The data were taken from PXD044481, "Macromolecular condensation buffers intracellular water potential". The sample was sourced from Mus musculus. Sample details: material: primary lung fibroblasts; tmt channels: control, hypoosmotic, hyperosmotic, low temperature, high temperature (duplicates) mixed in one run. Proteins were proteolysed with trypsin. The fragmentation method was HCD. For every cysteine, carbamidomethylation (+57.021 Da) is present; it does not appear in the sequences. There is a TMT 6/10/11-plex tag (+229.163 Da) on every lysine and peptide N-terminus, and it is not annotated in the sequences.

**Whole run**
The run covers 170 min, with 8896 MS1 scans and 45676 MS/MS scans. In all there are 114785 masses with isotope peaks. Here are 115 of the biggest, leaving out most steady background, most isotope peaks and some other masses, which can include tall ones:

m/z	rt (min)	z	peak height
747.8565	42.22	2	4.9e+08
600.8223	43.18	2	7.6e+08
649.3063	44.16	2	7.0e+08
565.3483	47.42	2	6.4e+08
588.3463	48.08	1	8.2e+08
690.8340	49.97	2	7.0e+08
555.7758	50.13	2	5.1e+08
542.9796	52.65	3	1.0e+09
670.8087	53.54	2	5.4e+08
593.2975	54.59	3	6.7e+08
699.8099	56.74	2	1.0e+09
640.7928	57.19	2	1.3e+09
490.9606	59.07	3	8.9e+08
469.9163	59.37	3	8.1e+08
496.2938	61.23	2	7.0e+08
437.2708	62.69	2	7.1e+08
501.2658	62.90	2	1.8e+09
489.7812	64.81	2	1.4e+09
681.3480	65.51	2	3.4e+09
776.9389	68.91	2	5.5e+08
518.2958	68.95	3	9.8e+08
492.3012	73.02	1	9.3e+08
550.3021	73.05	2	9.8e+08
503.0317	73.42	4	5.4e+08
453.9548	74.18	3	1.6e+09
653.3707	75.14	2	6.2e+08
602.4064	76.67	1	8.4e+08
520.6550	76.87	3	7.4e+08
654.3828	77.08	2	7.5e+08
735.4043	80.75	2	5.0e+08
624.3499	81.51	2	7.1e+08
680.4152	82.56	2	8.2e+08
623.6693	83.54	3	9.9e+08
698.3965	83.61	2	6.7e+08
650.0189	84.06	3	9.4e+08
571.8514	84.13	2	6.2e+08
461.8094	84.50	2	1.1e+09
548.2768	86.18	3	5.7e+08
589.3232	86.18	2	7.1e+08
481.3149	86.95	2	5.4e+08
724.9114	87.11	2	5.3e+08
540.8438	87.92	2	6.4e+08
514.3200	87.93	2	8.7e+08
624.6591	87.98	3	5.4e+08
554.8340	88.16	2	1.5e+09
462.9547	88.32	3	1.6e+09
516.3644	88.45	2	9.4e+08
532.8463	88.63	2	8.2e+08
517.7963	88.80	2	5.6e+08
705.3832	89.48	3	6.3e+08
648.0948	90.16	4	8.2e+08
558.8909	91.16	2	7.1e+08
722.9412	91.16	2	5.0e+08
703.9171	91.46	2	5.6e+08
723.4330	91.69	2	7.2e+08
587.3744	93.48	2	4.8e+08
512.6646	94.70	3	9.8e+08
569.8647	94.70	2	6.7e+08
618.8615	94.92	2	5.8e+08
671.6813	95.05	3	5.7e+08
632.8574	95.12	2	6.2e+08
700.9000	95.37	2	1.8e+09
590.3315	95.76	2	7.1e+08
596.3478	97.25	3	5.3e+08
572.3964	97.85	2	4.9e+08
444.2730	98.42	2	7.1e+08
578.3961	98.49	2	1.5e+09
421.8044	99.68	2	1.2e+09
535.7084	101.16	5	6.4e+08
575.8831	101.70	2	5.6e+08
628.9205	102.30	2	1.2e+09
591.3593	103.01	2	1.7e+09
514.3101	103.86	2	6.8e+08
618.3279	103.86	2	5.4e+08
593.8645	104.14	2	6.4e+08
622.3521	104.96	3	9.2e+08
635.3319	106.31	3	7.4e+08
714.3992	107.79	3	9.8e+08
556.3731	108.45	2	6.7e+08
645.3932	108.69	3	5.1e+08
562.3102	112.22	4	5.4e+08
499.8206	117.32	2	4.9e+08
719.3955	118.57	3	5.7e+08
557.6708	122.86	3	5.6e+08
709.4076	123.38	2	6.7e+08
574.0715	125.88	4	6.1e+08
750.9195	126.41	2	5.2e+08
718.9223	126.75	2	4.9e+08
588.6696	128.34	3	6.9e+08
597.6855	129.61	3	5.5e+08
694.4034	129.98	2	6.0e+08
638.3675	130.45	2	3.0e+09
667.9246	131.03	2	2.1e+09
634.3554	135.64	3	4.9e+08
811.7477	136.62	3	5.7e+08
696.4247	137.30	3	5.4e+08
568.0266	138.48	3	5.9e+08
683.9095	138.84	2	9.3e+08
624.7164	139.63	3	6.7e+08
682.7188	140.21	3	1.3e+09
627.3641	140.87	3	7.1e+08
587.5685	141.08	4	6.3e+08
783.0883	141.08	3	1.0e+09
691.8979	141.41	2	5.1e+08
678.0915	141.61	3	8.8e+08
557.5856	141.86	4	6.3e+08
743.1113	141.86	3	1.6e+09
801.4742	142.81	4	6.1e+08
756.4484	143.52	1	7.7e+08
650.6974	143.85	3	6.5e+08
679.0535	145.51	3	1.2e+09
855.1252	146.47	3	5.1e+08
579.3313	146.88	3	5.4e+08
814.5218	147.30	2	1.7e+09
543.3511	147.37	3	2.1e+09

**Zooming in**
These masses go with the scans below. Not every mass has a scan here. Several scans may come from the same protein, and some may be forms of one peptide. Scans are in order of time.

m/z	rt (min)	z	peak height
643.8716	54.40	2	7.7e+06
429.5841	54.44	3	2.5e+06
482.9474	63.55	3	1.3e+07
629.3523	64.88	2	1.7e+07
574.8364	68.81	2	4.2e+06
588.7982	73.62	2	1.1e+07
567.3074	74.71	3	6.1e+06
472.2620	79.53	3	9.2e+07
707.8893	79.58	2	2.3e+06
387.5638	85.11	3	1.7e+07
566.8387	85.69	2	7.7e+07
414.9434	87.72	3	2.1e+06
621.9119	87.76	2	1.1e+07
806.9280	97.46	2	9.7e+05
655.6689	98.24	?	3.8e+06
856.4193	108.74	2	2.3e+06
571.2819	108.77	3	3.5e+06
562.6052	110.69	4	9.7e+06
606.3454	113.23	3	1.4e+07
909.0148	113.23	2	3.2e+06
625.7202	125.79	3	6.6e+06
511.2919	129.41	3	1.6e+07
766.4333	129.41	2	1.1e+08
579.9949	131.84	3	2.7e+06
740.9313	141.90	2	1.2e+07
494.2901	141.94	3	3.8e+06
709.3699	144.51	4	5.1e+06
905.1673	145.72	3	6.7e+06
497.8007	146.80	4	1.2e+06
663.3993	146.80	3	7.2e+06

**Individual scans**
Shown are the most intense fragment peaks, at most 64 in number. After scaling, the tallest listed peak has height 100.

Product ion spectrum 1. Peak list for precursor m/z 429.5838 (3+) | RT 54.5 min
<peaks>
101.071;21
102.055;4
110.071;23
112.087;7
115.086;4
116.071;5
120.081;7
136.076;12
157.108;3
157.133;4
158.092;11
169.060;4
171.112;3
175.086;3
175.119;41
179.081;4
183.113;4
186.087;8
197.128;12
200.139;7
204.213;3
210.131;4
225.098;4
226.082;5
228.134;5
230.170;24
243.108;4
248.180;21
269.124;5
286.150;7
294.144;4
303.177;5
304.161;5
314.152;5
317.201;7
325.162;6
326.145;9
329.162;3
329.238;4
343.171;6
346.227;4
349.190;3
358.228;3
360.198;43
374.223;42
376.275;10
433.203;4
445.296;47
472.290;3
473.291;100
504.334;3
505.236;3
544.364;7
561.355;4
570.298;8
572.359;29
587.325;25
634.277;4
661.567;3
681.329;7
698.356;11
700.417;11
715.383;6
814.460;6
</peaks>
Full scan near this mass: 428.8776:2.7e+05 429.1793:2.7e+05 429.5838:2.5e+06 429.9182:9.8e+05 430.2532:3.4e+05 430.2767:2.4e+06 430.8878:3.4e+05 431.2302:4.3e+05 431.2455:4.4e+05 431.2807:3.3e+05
Fragment matches: 175.119 [y1+ +R], 303.177 [y2+ +Q], 360.198 [y3+ +G], 587.325 [y5+ +NI], 715.383 [y6+ +Q], 317.201 [b1+ +S], 374.223 [b2+ +G], 473.291 [b3+ +V], 572.359 [b4+ +V], 700.417 [b5+ +Q], 814.460 [b6+ +N], 157.108 [y1-H2O+], 158.092 [y1-NH3+], 286.150 [y2-NH3+], 343.171 [y3-NH3+], 570.298 [y5-NH3+], 698.356 [y6-NH3+], 346.227 [a2+], 445.296 [a3+], 544.364 [a4+], 171.112 [internal-IG], 186.087 [internal-GQ], 200.139 [internal-VQ-CO], 228.134 [internal-VQ], 243.108 [internal-QN], 101.071 [imm Q], 112.087 [imm R-NH3], 230.170 [whole tag]
Potential peptides:
1. SGVVQNIGQR - confident, 99%
Protein: Small ribosomal subunit protein uS5m (Mrps5, Q99N87)

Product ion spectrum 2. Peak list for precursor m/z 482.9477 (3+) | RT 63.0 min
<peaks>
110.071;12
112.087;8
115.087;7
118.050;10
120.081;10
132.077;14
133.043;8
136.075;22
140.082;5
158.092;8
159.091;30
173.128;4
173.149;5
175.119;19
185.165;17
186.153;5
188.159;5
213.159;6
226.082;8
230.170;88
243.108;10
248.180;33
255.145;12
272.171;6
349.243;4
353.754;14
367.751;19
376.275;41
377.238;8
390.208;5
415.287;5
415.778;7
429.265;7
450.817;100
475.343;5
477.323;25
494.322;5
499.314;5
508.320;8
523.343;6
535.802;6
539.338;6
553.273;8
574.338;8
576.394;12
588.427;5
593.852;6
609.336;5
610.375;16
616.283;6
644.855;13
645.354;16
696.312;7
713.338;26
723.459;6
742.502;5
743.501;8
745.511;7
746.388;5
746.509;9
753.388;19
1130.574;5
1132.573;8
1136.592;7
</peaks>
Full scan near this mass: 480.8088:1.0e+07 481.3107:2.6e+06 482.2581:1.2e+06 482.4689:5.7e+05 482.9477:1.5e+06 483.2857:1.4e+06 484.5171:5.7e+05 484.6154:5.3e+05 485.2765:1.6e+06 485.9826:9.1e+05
Fragment matches: none made
Potential peptides: not identified

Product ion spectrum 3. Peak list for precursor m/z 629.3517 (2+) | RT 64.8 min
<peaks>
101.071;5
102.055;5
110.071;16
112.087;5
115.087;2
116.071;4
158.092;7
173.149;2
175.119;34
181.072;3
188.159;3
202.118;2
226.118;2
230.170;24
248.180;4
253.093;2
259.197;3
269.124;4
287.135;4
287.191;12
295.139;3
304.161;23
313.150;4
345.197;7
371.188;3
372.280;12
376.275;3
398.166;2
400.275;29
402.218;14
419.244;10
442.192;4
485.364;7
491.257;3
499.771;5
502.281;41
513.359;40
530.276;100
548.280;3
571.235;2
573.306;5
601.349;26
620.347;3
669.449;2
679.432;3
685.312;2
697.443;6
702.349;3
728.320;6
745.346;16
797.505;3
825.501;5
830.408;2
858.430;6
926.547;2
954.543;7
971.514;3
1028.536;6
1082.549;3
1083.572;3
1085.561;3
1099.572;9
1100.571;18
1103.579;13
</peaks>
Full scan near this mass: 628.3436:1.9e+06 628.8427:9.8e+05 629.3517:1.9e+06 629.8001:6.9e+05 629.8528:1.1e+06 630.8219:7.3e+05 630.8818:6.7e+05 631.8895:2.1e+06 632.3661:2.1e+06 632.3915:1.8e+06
Fragment matches: 175.119 [y1+ +R], 304.161 [y2+ +E], 745.346 [y6+], 858.430 [y7+ +L], 971.514 [y8+ +L], 287.191 [b1+ +G], 400.275 [b2+ +L], 513.359 [b3+ +L], 697.443 [b5+ +PS], 825.501 [b6+ +Q], 954.543 [b7+ +E], 158.092 [y1-NH3+], 287.135 [y2-NH3+], 728.320 [y6-NH3+], 679.432 [b5-H2O+], 259.197 [a1+], 372.280 [a2+], 485.364 [a3+], 669.449 [a5+], 797.505 [a6+], 926.547 [a7+], 620.347 [p-H2O++], 295.139 [internal-PSQ-H2O], 313.150 [internal-PSQ], 442.192 [internal-PSQE], 571.235 [internal-PSQEE], 101.071 [imm Q], 102.055 [imm E], 112.087 [imm R-NH3], 230.170 [whole tag]
Potential peptides:
1. GLLPSQEER - confident, 99%
Protein: Tetratricopeptide repeat protein 9A (Ttc9, Q3V038)

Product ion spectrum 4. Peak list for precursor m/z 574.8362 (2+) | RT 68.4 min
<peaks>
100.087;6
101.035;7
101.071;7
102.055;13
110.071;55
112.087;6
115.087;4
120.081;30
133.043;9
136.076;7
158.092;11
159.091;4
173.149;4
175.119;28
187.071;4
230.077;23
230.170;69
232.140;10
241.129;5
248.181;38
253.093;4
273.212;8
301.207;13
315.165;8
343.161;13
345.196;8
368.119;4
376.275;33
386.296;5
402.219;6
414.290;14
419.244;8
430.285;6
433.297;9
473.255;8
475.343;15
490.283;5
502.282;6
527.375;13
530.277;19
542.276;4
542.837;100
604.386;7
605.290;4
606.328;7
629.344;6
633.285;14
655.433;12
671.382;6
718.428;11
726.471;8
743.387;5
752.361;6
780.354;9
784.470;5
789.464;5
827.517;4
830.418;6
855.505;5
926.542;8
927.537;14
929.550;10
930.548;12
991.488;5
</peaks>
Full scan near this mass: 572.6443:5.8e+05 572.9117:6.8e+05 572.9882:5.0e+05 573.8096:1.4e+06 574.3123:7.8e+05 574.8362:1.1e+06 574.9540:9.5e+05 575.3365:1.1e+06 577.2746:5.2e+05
Fragment matches: 175.119 [y1+ +R], 301.207 [b1+ +A], 414.290 [b2+ +I], 527.375 [b3+ +L], 655.433 [b4+ +Q], 726.471 [b5+ +A], 827.517 [b6+ +T], 158.092 [y1-NH3+], 671.382 [y6-CH4SO+], 784.470 [y7-CH4SO+], 273.212 [a1+], 386.296 [a2+], 542.837 [p-CH4SO++], 101.071 [imm Q], 112.087 [imm R-NH3], 230.170 [whole tag]
Potential peptides:
1. AILQATM(ox)R - fairly confident, 90%
Protein: Aminoacyl tRNA synthase complex-interacting multifunctional protein 1 (Aimp1, P31230)

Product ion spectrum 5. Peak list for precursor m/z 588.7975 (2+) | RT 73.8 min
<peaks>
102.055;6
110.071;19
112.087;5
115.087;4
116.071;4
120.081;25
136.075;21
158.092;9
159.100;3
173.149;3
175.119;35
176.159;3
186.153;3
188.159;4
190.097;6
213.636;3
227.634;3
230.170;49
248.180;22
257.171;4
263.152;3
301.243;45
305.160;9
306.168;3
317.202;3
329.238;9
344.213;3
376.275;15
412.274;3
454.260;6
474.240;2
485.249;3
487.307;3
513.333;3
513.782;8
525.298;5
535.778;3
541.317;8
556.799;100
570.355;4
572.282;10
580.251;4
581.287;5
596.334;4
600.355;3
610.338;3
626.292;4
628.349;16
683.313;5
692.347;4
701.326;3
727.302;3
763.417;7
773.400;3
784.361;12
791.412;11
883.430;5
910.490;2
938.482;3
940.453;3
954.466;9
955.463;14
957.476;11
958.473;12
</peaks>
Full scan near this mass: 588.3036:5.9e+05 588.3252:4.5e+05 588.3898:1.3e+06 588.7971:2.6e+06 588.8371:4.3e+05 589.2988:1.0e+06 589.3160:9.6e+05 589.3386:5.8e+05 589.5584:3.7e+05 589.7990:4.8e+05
Fragment matches: 175.119 [y1+ +R], 485.249 [y3+ +YF], 572.282 [y4+ +S], 701.326 [y5+ +E], 329.238 [b1+ +V], 692.347 [b4+ +M(ox)ES], 158.092 [y1-NH3+], 305.160 [y2-NH3+], 683.313 [y5-H2O+], 784.361 [y6-CH4SO+], 412.274 [b2-CH4SO+], 541.317 [b3-CH4SO+], 628.349 [b4-CH4SO+], 791.412 [b5-CH4SO+], 938.482 [b6-CH4SO+], 301.243 [a1+], 556.799 [p-CH4SO++], 102.055 [imm E], 112.087 [imm R-NH3], 120.081 [imm F], 136.075 [imm Y], 230.170 [whole tag]
Potential peptides:
1. VM(ox)ESYFR - confident, 99%
Protein: Prolyl 3-hydroxylase 1 (P3h1, Q3V1T4)

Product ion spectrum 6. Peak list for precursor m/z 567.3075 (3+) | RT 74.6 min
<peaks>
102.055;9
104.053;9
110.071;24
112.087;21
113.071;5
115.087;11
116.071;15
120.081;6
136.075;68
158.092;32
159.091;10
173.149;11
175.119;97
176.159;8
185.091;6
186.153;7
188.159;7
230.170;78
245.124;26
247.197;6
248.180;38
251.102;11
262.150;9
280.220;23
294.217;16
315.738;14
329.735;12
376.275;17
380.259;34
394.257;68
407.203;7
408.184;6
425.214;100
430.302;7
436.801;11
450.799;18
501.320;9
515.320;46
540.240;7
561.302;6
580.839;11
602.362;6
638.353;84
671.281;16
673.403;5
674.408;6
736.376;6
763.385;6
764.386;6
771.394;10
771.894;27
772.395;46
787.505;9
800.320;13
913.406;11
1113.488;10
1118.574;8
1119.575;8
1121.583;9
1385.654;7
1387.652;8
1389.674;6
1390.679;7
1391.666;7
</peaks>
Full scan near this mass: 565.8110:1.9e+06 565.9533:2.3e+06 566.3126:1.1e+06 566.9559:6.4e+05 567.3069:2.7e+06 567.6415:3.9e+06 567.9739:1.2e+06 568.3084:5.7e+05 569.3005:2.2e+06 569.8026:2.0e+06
Fragment matches: 175.119 [y1+ +R], 262.150 [y2+ +S], 425.214 [y3+ +Y], 540.240 [y4+ +D], 671.281 [y5+ +M], 800.320 [y6+ +E], 913.406 [y7+ +I], 1113.488 [y9+ +AE], 294.217 [b1++ +K], 329.735 [b2++ +A], 787.505 [b3+ +E], 394.257 [b3++], 450.799 [b4++ +I], 515.320 [b5++ +E], 580.839 [b6++ +M], 638.353 [b7++ +D], 158.092 [y1-NH3+], 245.124 [y2-NH3+], 407.203 [y3-H2O+], 408.184 [y3-NH3+], 561.302 [p-H2O+++], 251.102 [internal-YS], 102.055 [imm E], 104.053 [imm M], 112.087 [imm R-NH3], 136.075 [imm Y], 230.170 [whole tag]
Potential peptides:
1. KAEIEMDYSR - confident, 99%
Protein: SLIT-ROBO Rho GTPase-activating protein 2 (Srgap2, Q91Z67)

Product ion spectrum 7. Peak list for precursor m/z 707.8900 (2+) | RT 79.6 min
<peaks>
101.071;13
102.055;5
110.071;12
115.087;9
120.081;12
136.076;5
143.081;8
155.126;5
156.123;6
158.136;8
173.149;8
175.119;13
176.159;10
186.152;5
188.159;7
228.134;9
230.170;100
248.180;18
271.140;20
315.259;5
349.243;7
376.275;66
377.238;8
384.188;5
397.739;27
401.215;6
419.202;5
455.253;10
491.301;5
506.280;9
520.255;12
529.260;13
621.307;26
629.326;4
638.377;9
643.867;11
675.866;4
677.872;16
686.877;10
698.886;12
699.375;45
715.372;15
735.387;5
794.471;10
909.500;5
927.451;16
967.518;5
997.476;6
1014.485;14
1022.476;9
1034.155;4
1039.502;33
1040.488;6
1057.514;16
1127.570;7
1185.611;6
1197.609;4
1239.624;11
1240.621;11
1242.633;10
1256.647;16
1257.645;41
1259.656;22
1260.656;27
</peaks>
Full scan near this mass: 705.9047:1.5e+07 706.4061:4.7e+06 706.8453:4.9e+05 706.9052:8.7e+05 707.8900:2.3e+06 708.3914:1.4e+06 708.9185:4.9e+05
Fragment matches: 376.275 [y1+ +K], 491.301 [y2+ +D], 794.471 [y4+ +RF], 397.739 [y4++], 909.500 [y5+ +D], 455.253 [y5++], 377.238 [b1+ +F], 506.280 [b2+ +E], 621.307 [b3+ +D], 1039.502 [b6+ +RFD], 520.255 [b6++], 1022.476 [b6-NH3+], 349.243 [a1+], 698.886 [p-H2O++], 699.375 [p-NH3++], 419.202 [internal-DRF], 102.055 [imm E], 120.081 [imm F], 230.170 [whole tag]
Potential peptides:
1. FEDRFDK - confident, 99%
Protein: Transmembrane 9 superfamily member 3 (Tm9sf3, Q9ET30)

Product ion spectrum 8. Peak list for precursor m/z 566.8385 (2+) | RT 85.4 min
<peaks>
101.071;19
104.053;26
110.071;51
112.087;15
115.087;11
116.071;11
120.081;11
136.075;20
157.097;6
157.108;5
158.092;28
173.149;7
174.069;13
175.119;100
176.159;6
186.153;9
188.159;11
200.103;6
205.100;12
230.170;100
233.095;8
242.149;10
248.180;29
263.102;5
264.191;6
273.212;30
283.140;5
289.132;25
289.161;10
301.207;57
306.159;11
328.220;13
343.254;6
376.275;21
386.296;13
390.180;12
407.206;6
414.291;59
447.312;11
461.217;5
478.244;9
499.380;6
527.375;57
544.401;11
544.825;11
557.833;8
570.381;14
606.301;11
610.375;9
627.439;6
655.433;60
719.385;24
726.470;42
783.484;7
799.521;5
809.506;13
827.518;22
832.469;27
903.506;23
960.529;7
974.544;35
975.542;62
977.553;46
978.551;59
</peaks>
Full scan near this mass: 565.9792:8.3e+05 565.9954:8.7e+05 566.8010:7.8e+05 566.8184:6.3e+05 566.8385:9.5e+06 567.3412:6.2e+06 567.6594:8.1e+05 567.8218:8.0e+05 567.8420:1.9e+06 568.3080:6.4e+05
Against scan 4, this peptide measures about 16.00 Da lighter. Shared peaks include that scan's b1+, b2+, b3+, b4+, b5+, b6+ and y1+.
Fragment matches: 175.119 [y1+ +R], 306.159 [y2+ +M], 407.206 [y3+ +T], 478.244 [y4+ +A], 606.301 [y5+ +Q], 719.385 [y6+ +L], 832.469 [y7+ +I], 301.207 [b1+ +A], 414.291 [b2+ +I], 527.375 [b3+ +L], 655.433 [b4+ +Q], 726.470 [b5+ +A], 827.518 [b6+ +T], 157.108 [y1-H2O+], 158.092 [y1-NH3+], 289.132 [y2-NH3+], 390.180 [y3-NH3+], 461.217 [y4-NH3+], 809.506 [b6-H2O+], 273.212 [a1+], 386.296 [a2+], 499.380 [a3+], 627.439 [a4+], 799.521 [a6+], 557.833 [p-H2O++], 200.103 [internal-QA], 205.100 [internal-TM-CO], 233.095 [internal-TM], 242.149 [internal-LQ], 101.071 [imm Q], 104.053 [imm M], 112.087 [imm R-NH3], 230.170 [whole tag]
Potential peptides:
1. AILQATMR - confident, 99%
Protein: Aminoacyl tRNA synthase complex-interacting multifunctional protein 1 (Aimp1, P31230)

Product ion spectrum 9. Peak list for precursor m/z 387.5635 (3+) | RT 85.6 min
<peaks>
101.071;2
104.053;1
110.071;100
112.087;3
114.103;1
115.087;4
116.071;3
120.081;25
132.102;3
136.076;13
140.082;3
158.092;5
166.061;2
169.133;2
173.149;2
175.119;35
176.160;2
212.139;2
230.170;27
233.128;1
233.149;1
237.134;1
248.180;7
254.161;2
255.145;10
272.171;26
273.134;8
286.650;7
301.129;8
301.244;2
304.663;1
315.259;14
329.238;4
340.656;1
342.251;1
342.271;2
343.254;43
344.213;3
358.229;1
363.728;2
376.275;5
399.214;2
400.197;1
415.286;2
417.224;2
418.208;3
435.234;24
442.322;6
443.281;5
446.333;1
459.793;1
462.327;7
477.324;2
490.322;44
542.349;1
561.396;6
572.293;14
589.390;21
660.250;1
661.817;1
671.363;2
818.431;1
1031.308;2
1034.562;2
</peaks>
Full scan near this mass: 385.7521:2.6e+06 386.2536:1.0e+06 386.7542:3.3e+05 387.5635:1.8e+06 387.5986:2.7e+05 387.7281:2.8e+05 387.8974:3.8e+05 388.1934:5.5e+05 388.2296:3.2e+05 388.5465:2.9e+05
Fragment matches: 175.119 [y1+ +R], 272.171 [y2+ +P], 435.234 [y3+ +Y], 572.293 [y4+ +H], 286.650 [y4++], 671.363 [y5+ +V], 818.431 [y6+ +F], 343.254 [b1+ +I], 490.322 [b2+ +F], 589.390 [b3+ +V], 363.728 [b4++ +H], 158.092 [y1-NH3+], 254.161 [y2-H2O+], 255.145 [y2-NH3+], 417.224 [y3-H2O+], 418.208 [y3-NH3+], 315.259 [a1+], 462.327 [a2+], 561.396 [a3+], 237.134 [internal-VH], 273.134 [internal-HY-CO], 301.129 [internal-HY], 400.197 [internal-VHY], 110.071 [imm H], 112.087 [imm R-NH3], 120.081 [imm F], 136.076 [imm Y], 230.170 [whole tag]
Potential peptides:
1. IFVHYPR - confident, 99%
Protein: Evolutionarily conserved signaling intermediate in Toll pathway, mitochondrial (Ecsit, Q9QZH6)

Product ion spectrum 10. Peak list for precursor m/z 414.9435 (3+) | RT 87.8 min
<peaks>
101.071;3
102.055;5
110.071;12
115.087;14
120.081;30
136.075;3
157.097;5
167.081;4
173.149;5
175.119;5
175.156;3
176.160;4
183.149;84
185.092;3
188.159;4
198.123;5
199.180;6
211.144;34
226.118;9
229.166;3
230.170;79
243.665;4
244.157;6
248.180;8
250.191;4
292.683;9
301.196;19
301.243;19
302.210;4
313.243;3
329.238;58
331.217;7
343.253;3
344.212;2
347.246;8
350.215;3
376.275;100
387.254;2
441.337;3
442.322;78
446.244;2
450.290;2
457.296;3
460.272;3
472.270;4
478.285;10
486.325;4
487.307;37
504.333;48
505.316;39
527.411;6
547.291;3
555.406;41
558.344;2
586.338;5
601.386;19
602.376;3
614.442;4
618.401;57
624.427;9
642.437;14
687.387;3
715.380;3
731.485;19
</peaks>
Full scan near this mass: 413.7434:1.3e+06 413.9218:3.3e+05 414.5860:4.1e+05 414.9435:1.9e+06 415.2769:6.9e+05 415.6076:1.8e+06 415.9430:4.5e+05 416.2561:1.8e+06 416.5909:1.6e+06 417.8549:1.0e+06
Fragment matches: 376.275 [y1+ +K], 504.333 [y2+ +Q], 601.386 [y3+ +P], 301.196 [y3++], 329.238 [b1+ +V], 442.322 [b2+ +I], 555.406 [b3+ +L], 642.437 [b4+ +S], 486.325 [y2-H2O+], 487.307 [y2-NH3+], 244.157 [y2-NH3++], 292.683 [y3-NH3++], 624.427 [b4-H2O+], 301.243 [a1+], 527.411 [a3+], 614.442 [a4+], 157.097 [internal-SP-CO], 167.081 [internal-SP-H2O], 185.092 [internal-SP], 198.123 [internal-PQ-CO], 226.118 [internal-PQ], 101.071 [imm Q], 230.170 [whole tag]
Potential peptides:
1. VILSPQK - confident, 98%
Protein: Vacuolar protein sorting-associated protein 33B (Vps33b, P59016)

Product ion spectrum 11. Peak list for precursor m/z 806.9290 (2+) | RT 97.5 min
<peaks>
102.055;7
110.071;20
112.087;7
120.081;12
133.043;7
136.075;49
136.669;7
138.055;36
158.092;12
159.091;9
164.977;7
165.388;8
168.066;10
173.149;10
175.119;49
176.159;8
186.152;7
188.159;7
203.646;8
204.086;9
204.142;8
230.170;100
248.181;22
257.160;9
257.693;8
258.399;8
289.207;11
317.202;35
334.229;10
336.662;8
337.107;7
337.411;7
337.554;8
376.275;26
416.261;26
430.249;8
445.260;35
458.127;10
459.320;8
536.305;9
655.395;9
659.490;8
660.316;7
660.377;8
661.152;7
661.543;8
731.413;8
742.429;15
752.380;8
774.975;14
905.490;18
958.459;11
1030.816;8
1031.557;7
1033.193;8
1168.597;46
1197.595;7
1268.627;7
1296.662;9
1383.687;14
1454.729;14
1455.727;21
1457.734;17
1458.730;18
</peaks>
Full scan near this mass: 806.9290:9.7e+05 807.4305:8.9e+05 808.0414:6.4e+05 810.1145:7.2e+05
Fragment matches: 175.119 [y1+ +R], 416.261 [y4+ +AAV], 958.459 [y8+], 1168.597 [y10+ +PL], 1296.662 [y11+ +Q], 317.202 [b1+ +S], 445.260 [b2+ +Q], 655.395 [b4+ +PL], 742.429 [b5+ +S], 905.490 [b6+ +Y], 1197.595 [b8+ +YE], 1268.627 [b9+ +A], 158.092 [y1-NH3+], 257.160 [y2-NH3+], 289.207 [a1+], 102.055 [imm E], 112.087 [imm R-NH3], 136.075 [imm Y], 230.170 [whole tag]
Potential peptides:
1. SQPLSYYEAAVR - confident, 99%
Protein: Pseudouridylate synthase RPUSD2 (Rpusd2, Q149F1)

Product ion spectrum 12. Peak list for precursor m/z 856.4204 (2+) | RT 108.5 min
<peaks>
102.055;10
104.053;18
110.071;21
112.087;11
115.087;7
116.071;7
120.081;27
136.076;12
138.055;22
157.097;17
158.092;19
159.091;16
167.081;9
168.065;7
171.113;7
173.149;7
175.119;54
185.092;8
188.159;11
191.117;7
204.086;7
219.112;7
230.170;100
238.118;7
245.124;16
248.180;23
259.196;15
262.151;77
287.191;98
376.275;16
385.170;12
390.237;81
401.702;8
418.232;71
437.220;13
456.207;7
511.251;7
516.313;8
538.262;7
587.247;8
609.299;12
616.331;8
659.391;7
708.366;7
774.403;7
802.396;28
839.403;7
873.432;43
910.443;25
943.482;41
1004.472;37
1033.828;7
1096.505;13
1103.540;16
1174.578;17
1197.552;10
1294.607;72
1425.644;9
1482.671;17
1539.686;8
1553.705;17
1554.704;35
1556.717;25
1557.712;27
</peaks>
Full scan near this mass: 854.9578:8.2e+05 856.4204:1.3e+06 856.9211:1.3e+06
Fragment matches: 175.119 [y1+ +R], 262.151 [y2+ +S], 538.262 [y4+ +FE], 609.299 [y5+ +A], 708.366 [y6+ +V], 839.403 [y7+ +M], 910.443 [y8+ +A], 1096.505 [y10+ +GE], 1197.552 [y11+ +T], 1294.607 [y12+ +P], 1425.644 [y13+ +M], 287.191 [b1+ +G], 418.232 [b2+ +M], 616.331 [b4+ +PT], 802.396 [b6+ +GE], 873.432 [b7+ +A], 1004.472 [b8+ +M], 1103.540 [b9+ +V], 1174.578 [b10+ +A], 158.092 [y1-NH3+], 245.124 [y2-NH3+], 259.196 [a1+], 390.237 [a2+], 774.403 [a6+], 171.113 [internal-VA], 191.117 [internal-AF-CO], 219.112 [internal-AF], 385.170 [internal-PTGE], 456.207 [internal-PTGEA], 587.247 [internal-PTGEAM], 102.055 [imm E], 104.053 [imm M], 112.087 [imm R-NH3], 120.081 [imm F], 230.170 [whole tag]
Potential peptides:
1. GMPTGEAMVAFESR - confident, 99%
Protein: RNA-binding protein 12 (Rbm12, Q8R4X3)

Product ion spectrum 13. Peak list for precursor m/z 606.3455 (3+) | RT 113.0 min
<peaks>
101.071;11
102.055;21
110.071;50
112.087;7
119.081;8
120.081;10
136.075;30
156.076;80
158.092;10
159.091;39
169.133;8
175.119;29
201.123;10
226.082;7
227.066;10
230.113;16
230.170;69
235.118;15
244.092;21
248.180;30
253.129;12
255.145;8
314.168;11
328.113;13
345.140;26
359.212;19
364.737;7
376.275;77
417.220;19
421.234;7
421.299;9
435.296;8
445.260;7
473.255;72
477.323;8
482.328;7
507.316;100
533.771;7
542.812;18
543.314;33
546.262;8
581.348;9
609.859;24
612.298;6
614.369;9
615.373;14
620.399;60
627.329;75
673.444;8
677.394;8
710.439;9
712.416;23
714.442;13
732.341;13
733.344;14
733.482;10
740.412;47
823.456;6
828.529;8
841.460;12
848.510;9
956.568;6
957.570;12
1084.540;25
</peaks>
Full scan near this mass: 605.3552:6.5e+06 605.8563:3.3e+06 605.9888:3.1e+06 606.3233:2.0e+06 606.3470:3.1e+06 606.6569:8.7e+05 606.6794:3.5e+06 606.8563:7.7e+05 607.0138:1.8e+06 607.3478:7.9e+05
Fragment matches: 376.275 [y1+ +K], 507.316 [y2+ +M], 620.399 [y3+ +I], 733.482 [y4+ +I], 848.510 [y5+ +D], 359.212 [b1+ +E], 473.255 [b2+ +N], 627.329 [b4+ +PG], 740.412 [b5+ +L], 841.460 [b6+ +T], 1084.540 [b8+ +QD], 823.456 [b6-H2O+], 445.260 [a2+], 712.416 [a5+], 345.140 [internal-TQD], 612.298 [internal-PGLTQD], 101.071 [imm Q], 102.055 [imm E], 230.170 [whole tag]
Potential peptides:
1. ENPGLTQDIIMK - confident, 99%
Protein: Programmed cell death protein 10 (Pdcd10, Q8VE70)

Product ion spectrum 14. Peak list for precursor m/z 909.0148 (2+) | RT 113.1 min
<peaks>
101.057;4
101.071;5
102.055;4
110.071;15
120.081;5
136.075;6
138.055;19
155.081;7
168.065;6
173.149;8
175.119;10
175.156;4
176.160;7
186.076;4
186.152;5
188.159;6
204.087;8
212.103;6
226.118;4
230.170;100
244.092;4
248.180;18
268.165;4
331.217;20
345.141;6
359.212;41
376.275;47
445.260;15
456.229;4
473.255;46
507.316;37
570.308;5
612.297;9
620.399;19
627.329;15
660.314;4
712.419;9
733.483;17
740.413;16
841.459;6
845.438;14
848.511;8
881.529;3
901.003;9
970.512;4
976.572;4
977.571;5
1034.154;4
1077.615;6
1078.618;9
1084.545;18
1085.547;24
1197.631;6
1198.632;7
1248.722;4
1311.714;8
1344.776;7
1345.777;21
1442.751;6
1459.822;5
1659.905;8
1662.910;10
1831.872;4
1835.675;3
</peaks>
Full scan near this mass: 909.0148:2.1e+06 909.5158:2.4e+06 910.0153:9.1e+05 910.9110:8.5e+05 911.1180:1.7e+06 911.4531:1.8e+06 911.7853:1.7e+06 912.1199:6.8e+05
The same neutral mass as scan 13, at another charge and at about the same time. Recurring here: that scan's b5+, b6+, b8+, y1+, y2+, y3+, y4+ and y5+.
Fragment matches: 376.275 [y1+ +K], 507.316 [y2+ +M], 620.399 [y3+ +I], 733.483 [y4+ +I], 848.511 [y5+ +D], 976.572 [y6+ +Q], 1077.615 [y7+ +T], 1344.776 [y10+ +PGL], 359.212 [b1+ +E], 473.255 [b2+ +N], 570.308 [b3+ +P], 627.329 [b4+ +G], 740.413 [b5+ +L], 841.459 [b6+ +T], 1084.545 [b8+ +QD], 1197.631 [b9+ +I], 456.229 [b2-NH3+], 331.217 [a1+], 445.260 [a2+], 712.419 [a5+], 155.081 [internal-PG], 212.103 [internal-NP], 244.092 [internal-QD], 268.165 [internal-PGL], 345.141 [internal-TQD], 612.297 [internal-PGLTQD], 101.071 [imm Q], 102.055 [imm E], 230.170 [whole tag], 977.571 [y6+ isotope], 1085.547 [b8+ isotope], 1198.632 [b9+ isotope]
Potential peptides:
1. ENPGLTQDIIMK - confident, 99%
Protein: Programmed cell death protein 10 (Pdcd10, Q8VE70)

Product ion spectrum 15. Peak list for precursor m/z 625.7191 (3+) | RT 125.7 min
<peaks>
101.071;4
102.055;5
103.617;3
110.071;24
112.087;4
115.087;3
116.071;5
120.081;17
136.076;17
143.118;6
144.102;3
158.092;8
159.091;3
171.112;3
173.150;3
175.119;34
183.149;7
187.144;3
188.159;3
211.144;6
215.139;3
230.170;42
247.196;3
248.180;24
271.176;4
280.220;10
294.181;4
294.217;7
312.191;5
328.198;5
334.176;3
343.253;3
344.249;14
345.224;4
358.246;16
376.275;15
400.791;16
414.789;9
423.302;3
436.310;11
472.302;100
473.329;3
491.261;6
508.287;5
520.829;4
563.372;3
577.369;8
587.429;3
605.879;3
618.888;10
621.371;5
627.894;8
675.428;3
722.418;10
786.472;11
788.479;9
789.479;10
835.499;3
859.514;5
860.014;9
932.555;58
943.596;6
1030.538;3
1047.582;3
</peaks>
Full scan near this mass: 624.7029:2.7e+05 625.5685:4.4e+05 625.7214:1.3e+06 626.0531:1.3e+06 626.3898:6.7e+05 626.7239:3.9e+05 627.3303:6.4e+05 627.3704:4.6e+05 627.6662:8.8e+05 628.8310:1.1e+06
Fragment matches: 175.119 [y1+ +R], 345.224 [y3+ +GI], 508.287 [y4+ +Y], 621.371 [y5+ +I], 722.418 [y6+ +T], 835.499 [y7+ +L], 932.555 [y8+ +P], 1047.582 [y9+ +D], 587.429 [b1+ +K], 294.217 [b1++], 358.246 [b2++ +Q], 414.789 [b3++ +L], 943.596 [b4+ +D], 472.302 [b4++], 520.829 [b5++ +P], 577.369 [b6++ +L], 627.894 [b7++ +T], 158.092 [y1-NH3+], 271.176 [y2-NH3+], 328.198 [y3-NH3+], 491.261 [y4-NH3+], 618.888 [b7-H2O++], 675.428 [b8-H2O++], 143.118 [internal-GI-CO], 171.112 [internal-GI], 183.149 [internal-PL-CO], 187.144 [internal-LT-CO], 211.144 [internal-PL], 215.139 [internal-LT], 294.181 [internal-PLT-H2O], 312.191 [internal-PLT], 334.176 [internal-IYG], 101.071 [imm Q], 112.087 [imm R-NH3], 136.076 [imm Y], 230.170 [whole tag]
Potential peptides:
1. KQLDPLTIYGIR - confident, 99%
Protein: Protein BANP (Banp, Q8VBU8)

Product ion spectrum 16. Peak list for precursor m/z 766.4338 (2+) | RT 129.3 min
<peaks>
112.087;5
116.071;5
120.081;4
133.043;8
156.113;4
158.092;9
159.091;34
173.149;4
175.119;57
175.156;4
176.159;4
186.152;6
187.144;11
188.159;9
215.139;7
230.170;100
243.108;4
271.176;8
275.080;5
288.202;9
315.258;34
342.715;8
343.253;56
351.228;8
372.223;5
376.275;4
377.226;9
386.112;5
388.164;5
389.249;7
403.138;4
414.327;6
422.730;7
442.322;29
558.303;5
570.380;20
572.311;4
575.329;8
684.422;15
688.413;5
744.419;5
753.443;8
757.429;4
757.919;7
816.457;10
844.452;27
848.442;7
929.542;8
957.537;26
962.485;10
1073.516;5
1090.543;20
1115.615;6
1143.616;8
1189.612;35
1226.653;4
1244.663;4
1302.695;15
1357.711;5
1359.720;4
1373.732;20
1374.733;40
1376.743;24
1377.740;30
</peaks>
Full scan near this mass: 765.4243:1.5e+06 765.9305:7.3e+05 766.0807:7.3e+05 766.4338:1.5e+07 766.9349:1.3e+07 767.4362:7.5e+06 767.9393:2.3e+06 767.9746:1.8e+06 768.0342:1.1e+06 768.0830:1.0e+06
Fragment matches: 175.119 [y1+ +R], 288.202 [y2+ +L], 389.249 [y3+ +T], 575.329 [y4+ +W], 688.413 [y5+ +L], 848.442 [y6+ +C], 962.485 [y7+ +N], 1090.543 [y8+ +Q], 1189.612 [y9+ +V], 343.253 [b1+ +L], 442.322 [b2+ +V], 570.380 [b3+ +Q], 684.422 [b4+ +N], 844.452 [b5+ +C], 957.537 [b6+ +L], 1143.616 [b7+ +W], 1244.663 [b8+ +T], 158.092 [y1-NH3+], 271.176 [y2-NH3+], 372.223 [y3-NH3+], 558.303 [y4-NH3+], 1073.516 [y8-NH3+], 1226.653 [b8-H2O+], 315.258 [a1+], 414.327 [a2+], 816.457 [a5+], 929.542 [a6+], 1115.615 [a7+], 757.429 [p-H2O++], 757.919 [p-NH3++], 187.144 [internal-TL-CO], 215.139 [internal-TL], 243.108 [internal-QN], 275.080 [internal-NC], 388.164 [internal-NCL], 403.138 [internal-QNC], 112.087 [imm R-NH3], 133.043 [imm C(cam)], 159.091 [imm W], 230.170 [whole tag]
Potential peptides:
1. LVQNCLWTLR - confident, 99%
Protein: Catenin beta-1 (Ctnnb1, Q02248) (or a close relative)

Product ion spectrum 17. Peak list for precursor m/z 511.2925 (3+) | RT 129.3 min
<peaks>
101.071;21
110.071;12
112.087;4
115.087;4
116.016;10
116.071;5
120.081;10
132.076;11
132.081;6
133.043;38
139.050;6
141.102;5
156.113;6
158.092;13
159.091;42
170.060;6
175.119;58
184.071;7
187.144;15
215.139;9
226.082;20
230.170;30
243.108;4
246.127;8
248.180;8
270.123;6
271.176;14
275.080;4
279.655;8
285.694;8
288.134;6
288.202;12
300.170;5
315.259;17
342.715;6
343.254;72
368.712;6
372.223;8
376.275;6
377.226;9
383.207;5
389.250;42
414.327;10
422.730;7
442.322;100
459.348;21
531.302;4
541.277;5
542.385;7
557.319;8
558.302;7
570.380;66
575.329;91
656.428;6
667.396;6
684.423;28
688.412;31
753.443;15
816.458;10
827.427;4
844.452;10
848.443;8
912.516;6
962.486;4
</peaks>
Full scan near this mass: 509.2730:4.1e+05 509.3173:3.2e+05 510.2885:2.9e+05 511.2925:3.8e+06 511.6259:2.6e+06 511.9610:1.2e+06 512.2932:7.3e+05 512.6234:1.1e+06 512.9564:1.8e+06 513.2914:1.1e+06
The same neutral mass as scan 16, in a different charge state and at about the same time. The peaks in common include scan 16's b5+, y1+, y2+, y3+, y4+, y5+, y6+ and y7+.
Fragment matches: 175.119 [y1+ +R], 288.202 [y2+ +L], 389.250 [y3+ +T], 575.329 [y4+ +W], 688.412 [y5+ +L], 848.443 [y6+ +C], 962.486 [y7+ +N], 343.254 [b1+ +L], 442.322 [b2+ +V], 570.380 [b3+ +Q], 684.423 [b4+ +N], 844.452 [b5+ +C], 158.092 [y1-NH3+], 271.176 [y2-NH3+], 372.223 [y3-NH3+], 557.319 [y4-H2O+], 558.302 [y4-NH3+], 279.655 [y4-NH3++], 667.396 [b4-NH3+], 827.427 [b5-NH3+], 315.259 [a1+], 414.327 [a2+], 542.385 [a3+], 656.428 [a4+], 816.458 [a5+], 187.144 [internal-TL-CO], 215.139 [internal-TL], 243.108 [internal-QN], 270.123 [internal-WT-H2O], 275.080 [internal-NC], 288.134 [internal-WT], 300.170 [internal-LW], 101.071 [imm Q], 112.087 [imm R-NH3], 133.043 [imm C(cam)], 159.091 [imm W], 230.170 [whole tag]
Potential peptides:
1. LVQNCLWTLR - confident, 99%
Protein: Catenin beta-1 (Ctnnb1, Q02248) (or a close relative)

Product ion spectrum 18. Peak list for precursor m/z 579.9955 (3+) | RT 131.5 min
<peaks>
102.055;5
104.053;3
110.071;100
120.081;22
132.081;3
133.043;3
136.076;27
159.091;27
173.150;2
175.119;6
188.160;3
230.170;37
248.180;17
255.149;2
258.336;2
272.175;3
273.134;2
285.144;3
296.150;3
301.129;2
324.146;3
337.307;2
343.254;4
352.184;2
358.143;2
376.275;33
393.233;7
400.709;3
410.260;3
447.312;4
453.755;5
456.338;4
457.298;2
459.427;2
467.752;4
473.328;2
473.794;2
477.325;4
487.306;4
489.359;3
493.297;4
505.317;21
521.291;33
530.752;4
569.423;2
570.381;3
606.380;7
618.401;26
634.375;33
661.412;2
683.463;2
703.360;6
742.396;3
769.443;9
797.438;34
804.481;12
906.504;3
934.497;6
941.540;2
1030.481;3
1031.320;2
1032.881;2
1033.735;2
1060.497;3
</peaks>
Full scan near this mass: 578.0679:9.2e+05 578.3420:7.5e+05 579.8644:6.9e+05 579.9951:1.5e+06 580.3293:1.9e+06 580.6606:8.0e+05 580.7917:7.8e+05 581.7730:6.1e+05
Fragment matches: 376.275 [y1+ +K], 505.317 [y2+ +E], 618.401 [y3+ +L], 804.481 [y4+ +W], 941.540 [y5+ +H], 393.233 [b1+ +Y], 521.291 [b2+ +Q], 634.375 [b3+ +L], 797.438 [b4+ +Y], 934.497 [b5+ +H], 467.752 [b5++], 487.306 [y2-H2O+], 493.297 [a2+], 606.380 [a3+], 769.443 [a4+], 906.504 [a5+], 273.134 [internal-YH-CO], 296.150 [internal-HW-CO], 301.129 [internal-YH], 324.146 [internal-HW], 102.055 [imm E], 110.071 [imm H], 136.076 [imm Y], 159.091 [imm W], 230.170 [whole tag]
Potential peptides:
1. YQLYHWLEK - confident, 99%
Protein: DmX-like protein 1 (Dmxl1, Q6PNC0)

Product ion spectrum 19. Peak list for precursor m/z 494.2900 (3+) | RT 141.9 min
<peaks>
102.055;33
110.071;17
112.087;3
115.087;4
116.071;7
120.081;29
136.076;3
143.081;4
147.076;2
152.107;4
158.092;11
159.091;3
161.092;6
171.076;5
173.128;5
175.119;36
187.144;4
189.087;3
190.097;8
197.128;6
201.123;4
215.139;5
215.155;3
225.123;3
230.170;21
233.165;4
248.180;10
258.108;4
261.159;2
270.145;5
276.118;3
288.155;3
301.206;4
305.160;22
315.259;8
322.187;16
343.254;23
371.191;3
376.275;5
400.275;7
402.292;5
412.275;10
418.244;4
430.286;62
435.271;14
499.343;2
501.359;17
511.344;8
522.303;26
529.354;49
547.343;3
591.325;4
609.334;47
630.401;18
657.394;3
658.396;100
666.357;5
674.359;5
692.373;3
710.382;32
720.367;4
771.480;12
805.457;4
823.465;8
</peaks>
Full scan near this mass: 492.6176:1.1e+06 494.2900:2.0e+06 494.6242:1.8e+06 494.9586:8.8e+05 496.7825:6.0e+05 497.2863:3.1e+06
Fragment matches: 175.119 [y1+ +R], 322.187 [y2+ +F], 435.271 [y3+ +L], 522.303 [y4+ +S], 609.334 [y5+ +S], 710.382 [y6+ +T], 823.465 [y7+ +L], 343.254 [b1+ +L], 430.286 [b2+ +S], 529.354 [b3+ +V], 658.396 [b4+ +E], 771.480 [b5+ +L], 158.092 [y1-NH3+], 305.160 [y2-NH3+], 418.244 [y3-NH3+], 591.325 [y5-H2O+], 692.373 [y6-H2O+], 805.457 [y7-H2O+], 412.275 [b2-H2O+], 511.344 [b3-H2O+], 315.259 [a1+], 402.292 [a2+], 501.359 [a3+], 630.401 [a4+], 161.092 [internal-TS-CO], 171.076 [internal-TS-H2O], 173.128 [internal-SL-CO], 187.144 [internal-LT-CO], 189.087 [internal-TS], 197.128 [internal-LT-H2O], 201.123 [internal-SL], 215.139 [internal-LT], 233.165 [internal-LF-CO], 258.108 [internal-TSS-H2O], 261.159 [internal-LF], 270.145 [internal-SSL-H2O], 276.118 [internal-TSS], 288.155 [internal-SSL], 102.055 [imm E], 112.087 [imm R-NH3], 120.081 [imm F], 230.170 [whole tag]
Potential peptides:
1. LSVELTSSLFR - confident, 99%
Protein: Catenin beta-1 (Ctnnb1, Q02248)

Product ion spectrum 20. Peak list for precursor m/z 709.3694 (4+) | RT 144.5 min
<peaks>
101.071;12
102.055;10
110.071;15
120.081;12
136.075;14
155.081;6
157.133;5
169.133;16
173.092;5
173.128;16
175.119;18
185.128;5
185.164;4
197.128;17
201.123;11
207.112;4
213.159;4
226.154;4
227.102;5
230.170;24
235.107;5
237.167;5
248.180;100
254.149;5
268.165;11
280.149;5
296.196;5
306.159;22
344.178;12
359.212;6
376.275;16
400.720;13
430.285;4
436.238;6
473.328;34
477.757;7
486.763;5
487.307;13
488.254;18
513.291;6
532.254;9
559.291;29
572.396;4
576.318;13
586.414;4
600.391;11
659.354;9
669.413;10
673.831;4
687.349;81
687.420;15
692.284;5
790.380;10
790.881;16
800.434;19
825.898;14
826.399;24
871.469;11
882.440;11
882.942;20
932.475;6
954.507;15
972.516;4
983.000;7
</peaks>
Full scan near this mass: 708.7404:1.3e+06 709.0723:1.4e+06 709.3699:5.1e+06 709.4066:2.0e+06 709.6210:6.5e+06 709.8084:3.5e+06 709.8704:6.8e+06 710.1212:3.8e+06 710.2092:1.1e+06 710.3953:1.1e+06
Fragment matches: 175.119 [y1+ +R], 359.212 [b1+ +E], 488.254 [b2+ +E], 559.291 [b3+ +A], 687.349 [b4+ +Q], 800.434 [b5+ +L], 871.469 [b6+ +A], 972.516 [b7+ +T], 954.507 [b7-H2O+], 659.354 [a4+], 101.071 [imm Q], 102.055 [imm E], 110.071 [imm H], 136.075 [imm Y], 230.170 [whole tag]
Potential peptides:
1. EEAQLATVLAYALSSHCPEMRAR as its M+2 isotope - fairly confident, 90%
Protein: Beta-1,4-glucuronyltransferase 1 (B4gat1, Q8BWP8)

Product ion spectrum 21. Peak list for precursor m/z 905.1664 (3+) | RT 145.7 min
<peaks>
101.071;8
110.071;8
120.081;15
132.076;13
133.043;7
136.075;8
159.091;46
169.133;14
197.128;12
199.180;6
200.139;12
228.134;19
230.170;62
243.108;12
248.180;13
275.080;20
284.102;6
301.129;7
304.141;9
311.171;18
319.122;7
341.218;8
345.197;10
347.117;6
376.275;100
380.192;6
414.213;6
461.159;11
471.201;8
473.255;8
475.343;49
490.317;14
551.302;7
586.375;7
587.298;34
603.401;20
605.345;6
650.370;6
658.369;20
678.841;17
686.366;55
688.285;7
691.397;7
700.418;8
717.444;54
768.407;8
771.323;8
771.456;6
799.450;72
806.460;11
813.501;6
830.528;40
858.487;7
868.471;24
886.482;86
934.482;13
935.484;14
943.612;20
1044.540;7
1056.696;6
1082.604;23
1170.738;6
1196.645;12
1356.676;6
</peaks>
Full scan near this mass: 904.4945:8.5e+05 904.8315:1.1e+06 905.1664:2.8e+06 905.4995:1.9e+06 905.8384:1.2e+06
Fragment matches: 376.275 [y1+ +K], 475.343 [y2+ +V], 603.401 [y3+ +Q], 717.444 [y4+ +N], 830.528 [y5+ +L], 943.612 [y6+ +L], 1056.696 [y7+ +L], 1170.738 [y8+ +N], 345.197 [b1+ +D], 473.255 [b2+ +Q], 587.298 [b3+ +N], 686.366 [b4+ +V], 799.450 [b5+ +L], 886.482 [b6+ +S], 1082.604 [b8+ +PV], 1196.645 [b9+ +N], 1356.676 [b10+ +C], 586.375 [y3-NH3+], 700.418 [y4-NH3+], 813.501 [y5-NH3+], 868.471 [b6-H2O+], 658.369 [a4+], 771.456 [a5+], 858.487 [a6+], 169.133 [internal-PV-CO], 197.128 [internal-PV], 200.139 [internal-NL-CO], 228.134 [internal-NL], 243.108 [internal-QN], 275.080 [internal-NC], 301.129 [internal-WN], 311.171 [internal-PVN], 319.122 [internal-CW-CO], 341.218 [internal-NLL], 347.117 [internal-CW], 414.213 [internal-WNL], 461.159 [internal-NCW], 471.201 [internal-PVNC], 771.323 [internal-PVNCWN], 101.071 [imm Q], 133.043 [imm C(cam)], 159.091 [imm W], 230.170 [whole tag]
Potential peptides:
1. DQNVLSPVNCWNLLLNQVK as its M+1 isotope - confident, 99%
Protein: SLIT-ROBO Rho GTPase-activating protein 2 (Srgap2, Q91Z67)

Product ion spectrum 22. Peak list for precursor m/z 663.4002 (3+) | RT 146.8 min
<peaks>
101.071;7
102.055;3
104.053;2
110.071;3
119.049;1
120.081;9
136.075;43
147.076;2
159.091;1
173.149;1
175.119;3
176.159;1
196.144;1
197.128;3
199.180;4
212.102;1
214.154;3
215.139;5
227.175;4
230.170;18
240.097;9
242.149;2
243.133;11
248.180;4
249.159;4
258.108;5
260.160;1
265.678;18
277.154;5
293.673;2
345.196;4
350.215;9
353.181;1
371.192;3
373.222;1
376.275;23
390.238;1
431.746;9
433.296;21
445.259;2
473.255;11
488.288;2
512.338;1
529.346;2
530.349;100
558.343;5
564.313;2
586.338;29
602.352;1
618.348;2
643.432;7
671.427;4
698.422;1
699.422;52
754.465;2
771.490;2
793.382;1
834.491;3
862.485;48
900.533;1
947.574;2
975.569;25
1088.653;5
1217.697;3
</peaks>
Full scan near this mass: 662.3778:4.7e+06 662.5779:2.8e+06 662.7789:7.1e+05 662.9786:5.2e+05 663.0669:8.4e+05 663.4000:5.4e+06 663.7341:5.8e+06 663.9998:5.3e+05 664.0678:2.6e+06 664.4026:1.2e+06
Fragment matches: 376.275 [y1+ +K], 433.296 [y2+ +G], 530.349 [y3+ +P], 265.678 [y3++], 643.432 [y4+ +L], 771.490 [y5+ +Q], 900.533 [y6+ +E], 345.196 [b1+ +D], 473.255 [b2+ +Q], 586.338 [b3+ +L], 699.422 [b4+ +I], 862.485 [b5+ +Y], 975.569 [b6+ +L], 1088.653 [b7+ +L], 1217.697 [b8+ +E], 512.338 [y3-H2O+], 754.465 [y5-NH3+], 445.259 [a2+], 558.343 [a3+], 671.427 [a4+], 834.491 [a5+], 947.574 [a6+], 199.180 [internal-LI-CO], 214.154 [internal-QL-CO], 215.139 [internal-LE-CO], 227.175 [internal-LI], 240.097 [internal-EQ-H2O], 242.149 [internal-QL], 243.133 [internal-LE], 249.159 [internal-IY-CO], 258.108 [internal-EQ], 277.154 [internal-IY], 353.181 [internal-LEQ-H2O], 371.192 [internal-LEQ], 390.238 [internal-LIY], 101.071 [imm Q], 102.055 [imm E], 136.075 [imm Y], 230.170 [whole tag]
Potential peptides:
1. DQLIYLLEQLPGK - confident, 99%
Protein: Vacuolar protein sorting-associated protein 33B (Vps33b, P59016)

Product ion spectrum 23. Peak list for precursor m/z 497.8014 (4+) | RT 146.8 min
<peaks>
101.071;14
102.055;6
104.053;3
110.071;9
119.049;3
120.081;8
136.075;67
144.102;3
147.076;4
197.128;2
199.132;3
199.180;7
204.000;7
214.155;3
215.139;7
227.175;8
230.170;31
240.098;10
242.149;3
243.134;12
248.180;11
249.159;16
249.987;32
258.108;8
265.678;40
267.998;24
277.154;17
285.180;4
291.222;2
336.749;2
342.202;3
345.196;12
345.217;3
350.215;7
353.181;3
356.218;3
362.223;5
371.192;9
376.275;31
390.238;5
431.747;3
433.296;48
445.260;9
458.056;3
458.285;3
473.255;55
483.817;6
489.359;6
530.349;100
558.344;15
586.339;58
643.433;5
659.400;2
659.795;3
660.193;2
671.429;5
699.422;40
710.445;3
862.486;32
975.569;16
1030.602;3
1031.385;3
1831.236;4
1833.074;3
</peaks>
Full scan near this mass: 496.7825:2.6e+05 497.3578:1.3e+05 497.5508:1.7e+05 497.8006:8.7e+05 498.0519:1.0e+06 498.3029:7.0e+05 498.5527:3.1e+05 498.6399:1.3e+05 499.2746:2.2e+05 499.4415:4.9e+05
The same neutral mass as scan 22, at another charge and at about the same time. Recurring here: that scan's b4+, b5+, b6+, y1+, y2+, y3+, y3++ and y4+.
Fragment matches: 376.275 [y1+ +K], 433.296 [y2+ +G], 530.349 [y3+ +P], 265.678 [y3++], 643.433 [y4+ +L], 345.196 [b1+ +D], 473.255 [b2+ +Q], 586.339 [b3+ +L], 699.422 [b4+ +I], 862.486 [b5+ +Y], 975.569 [b6+ +L], 445.260 [a2+], 558.344 [a3+], 671.429 [a4+], 199.180 [internal-LI-CO], 214.155 [internal-QL-CO], 215.139 [internal-LE-CO], 227.175 [internal-LI], 240.098 [internal-EQ-H2O], 242.149 [internal-QL], 243.134 [internal-LE], 249.159 [internal-IY-CO], 258.108 [internal-EQ], 277.154 [internal-IY], 353.181 [internal-LEQ-H2O], 356.218 [internal-LLE], 371.192 [internal-LEQ], 390.238 [internal-LIY], 101.071 [imm Q], 102.055 [imm E], 136.075 [imm Y], 230.170 [whole tag]
Potential peptides:
1. DQLIYLLEQLPGK - confident, 99%
Protein: Vacuolar protein sorting-associated protein 33B (Vps33b, P59016)

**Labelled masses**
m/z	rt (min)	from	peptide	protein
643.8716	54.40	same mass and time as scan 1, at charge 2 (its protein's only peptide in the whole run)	SGVVQNIGQR	Mrps5 (rests on one peptide)
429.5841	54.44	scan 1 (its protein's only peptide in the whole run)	SGVVQNIGQR	Mrps5 (rests on one peptide)
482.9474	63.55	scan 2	no label	-
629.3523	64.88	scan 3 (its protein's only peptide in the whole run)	GLLPSQEER	Ttc9 (rests on one peptide)
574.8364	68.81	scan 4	AILQATM(ox)R	Aimp1
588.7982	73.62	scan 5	VM(ox)ESYFR	P3h1
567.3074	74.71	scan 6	KAEIEMDYSR	Srgap2
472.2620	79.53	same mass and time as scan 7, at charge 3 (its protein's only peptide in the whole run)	FEDRFDK	Tm9sf3 (rests on one peptide)
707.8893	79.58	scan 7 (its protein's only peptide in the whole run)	FEDRFDK	Tm9sf3 (rests on one peptide)
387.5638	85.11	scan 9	IFVHYPR	Ecsit
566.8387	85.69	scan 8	AILQATMR	Aimp1
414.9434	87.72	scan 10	VILSPQK	Vps33b
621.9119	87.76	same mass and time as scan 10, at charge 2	VILSPQK	Vps33b
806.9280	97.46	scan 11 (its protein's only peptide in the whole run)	SQPLSYYEAAVR	Rpusd2 (rests on one peptide)
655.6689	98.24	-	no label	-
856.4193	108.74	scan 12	GMPTGEAMVAFESR	Rbm12
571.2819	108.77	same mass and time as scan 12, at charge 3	GMPTGEAMVAFESR	Rbm12
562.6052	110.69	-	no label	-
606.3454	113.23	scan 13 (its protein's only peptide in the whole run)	ENPGLTQDIIMK	Pdcd10 (rests on one peptide)
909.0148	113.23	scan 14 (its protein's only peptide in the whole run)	ENPGLTQDIIMK	Pdcd10 (rests on one peptide)
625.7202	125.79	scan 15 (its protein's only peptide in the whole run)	KQLDPLTIYGIR	Banp (rests on one peptide)
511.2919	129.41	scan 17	LVQNCLWTLR	Ctnnb1 (or a close relative)
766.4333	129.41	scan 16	LVQNCLWTLR	Ctnnb1 (or a close relative)
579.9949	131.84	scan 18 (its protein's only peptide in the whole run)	YQLYHWLEK	Dmxl1 (rests on one peptide)
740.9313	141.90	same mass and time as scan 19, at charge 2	LSVELTSSLFR	Ctnnb1
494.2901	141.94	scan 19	LSVELTSSLFR	Ctnnb1
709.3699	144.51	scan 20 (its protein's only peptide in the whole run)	EEAQLATVLAYALSSHCPEMRAR as its M+2 isotope	B4gat1 (rests on one peptide)
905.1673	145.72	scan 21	DQNVLSPVNCWNLLLNQVK as its M+1 isotope	Srgap2
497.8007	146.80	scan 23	DQLIYLLEQLPGK	Vps33b
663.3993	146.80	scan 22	DQLIYLLEQLPGK	Vps33b

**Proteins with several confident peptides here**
- Scans 6 and 21: 2 peptides of SLIT-ROBO Rho GTPase-activating protein 2 (Srgap2, Q91Z67). These scans cover residues 56-65 and 89-107 of its 1071 residues.
- Scans 10, 22 and 23: 2 peptides of Vacuolar protein sorting-associated protein 33B (Vps33b, P59016). These scans cover residues 24-36 and 113-119 of its 617 residues.
- Scans 16, 17 and 19: 2 peptides of Catenin beta-1 (Ctnnb1, Q02248). These scans cover residues 377-386 and 674-684 of its 781 residues. 1 of the peptides could also come from a close relative.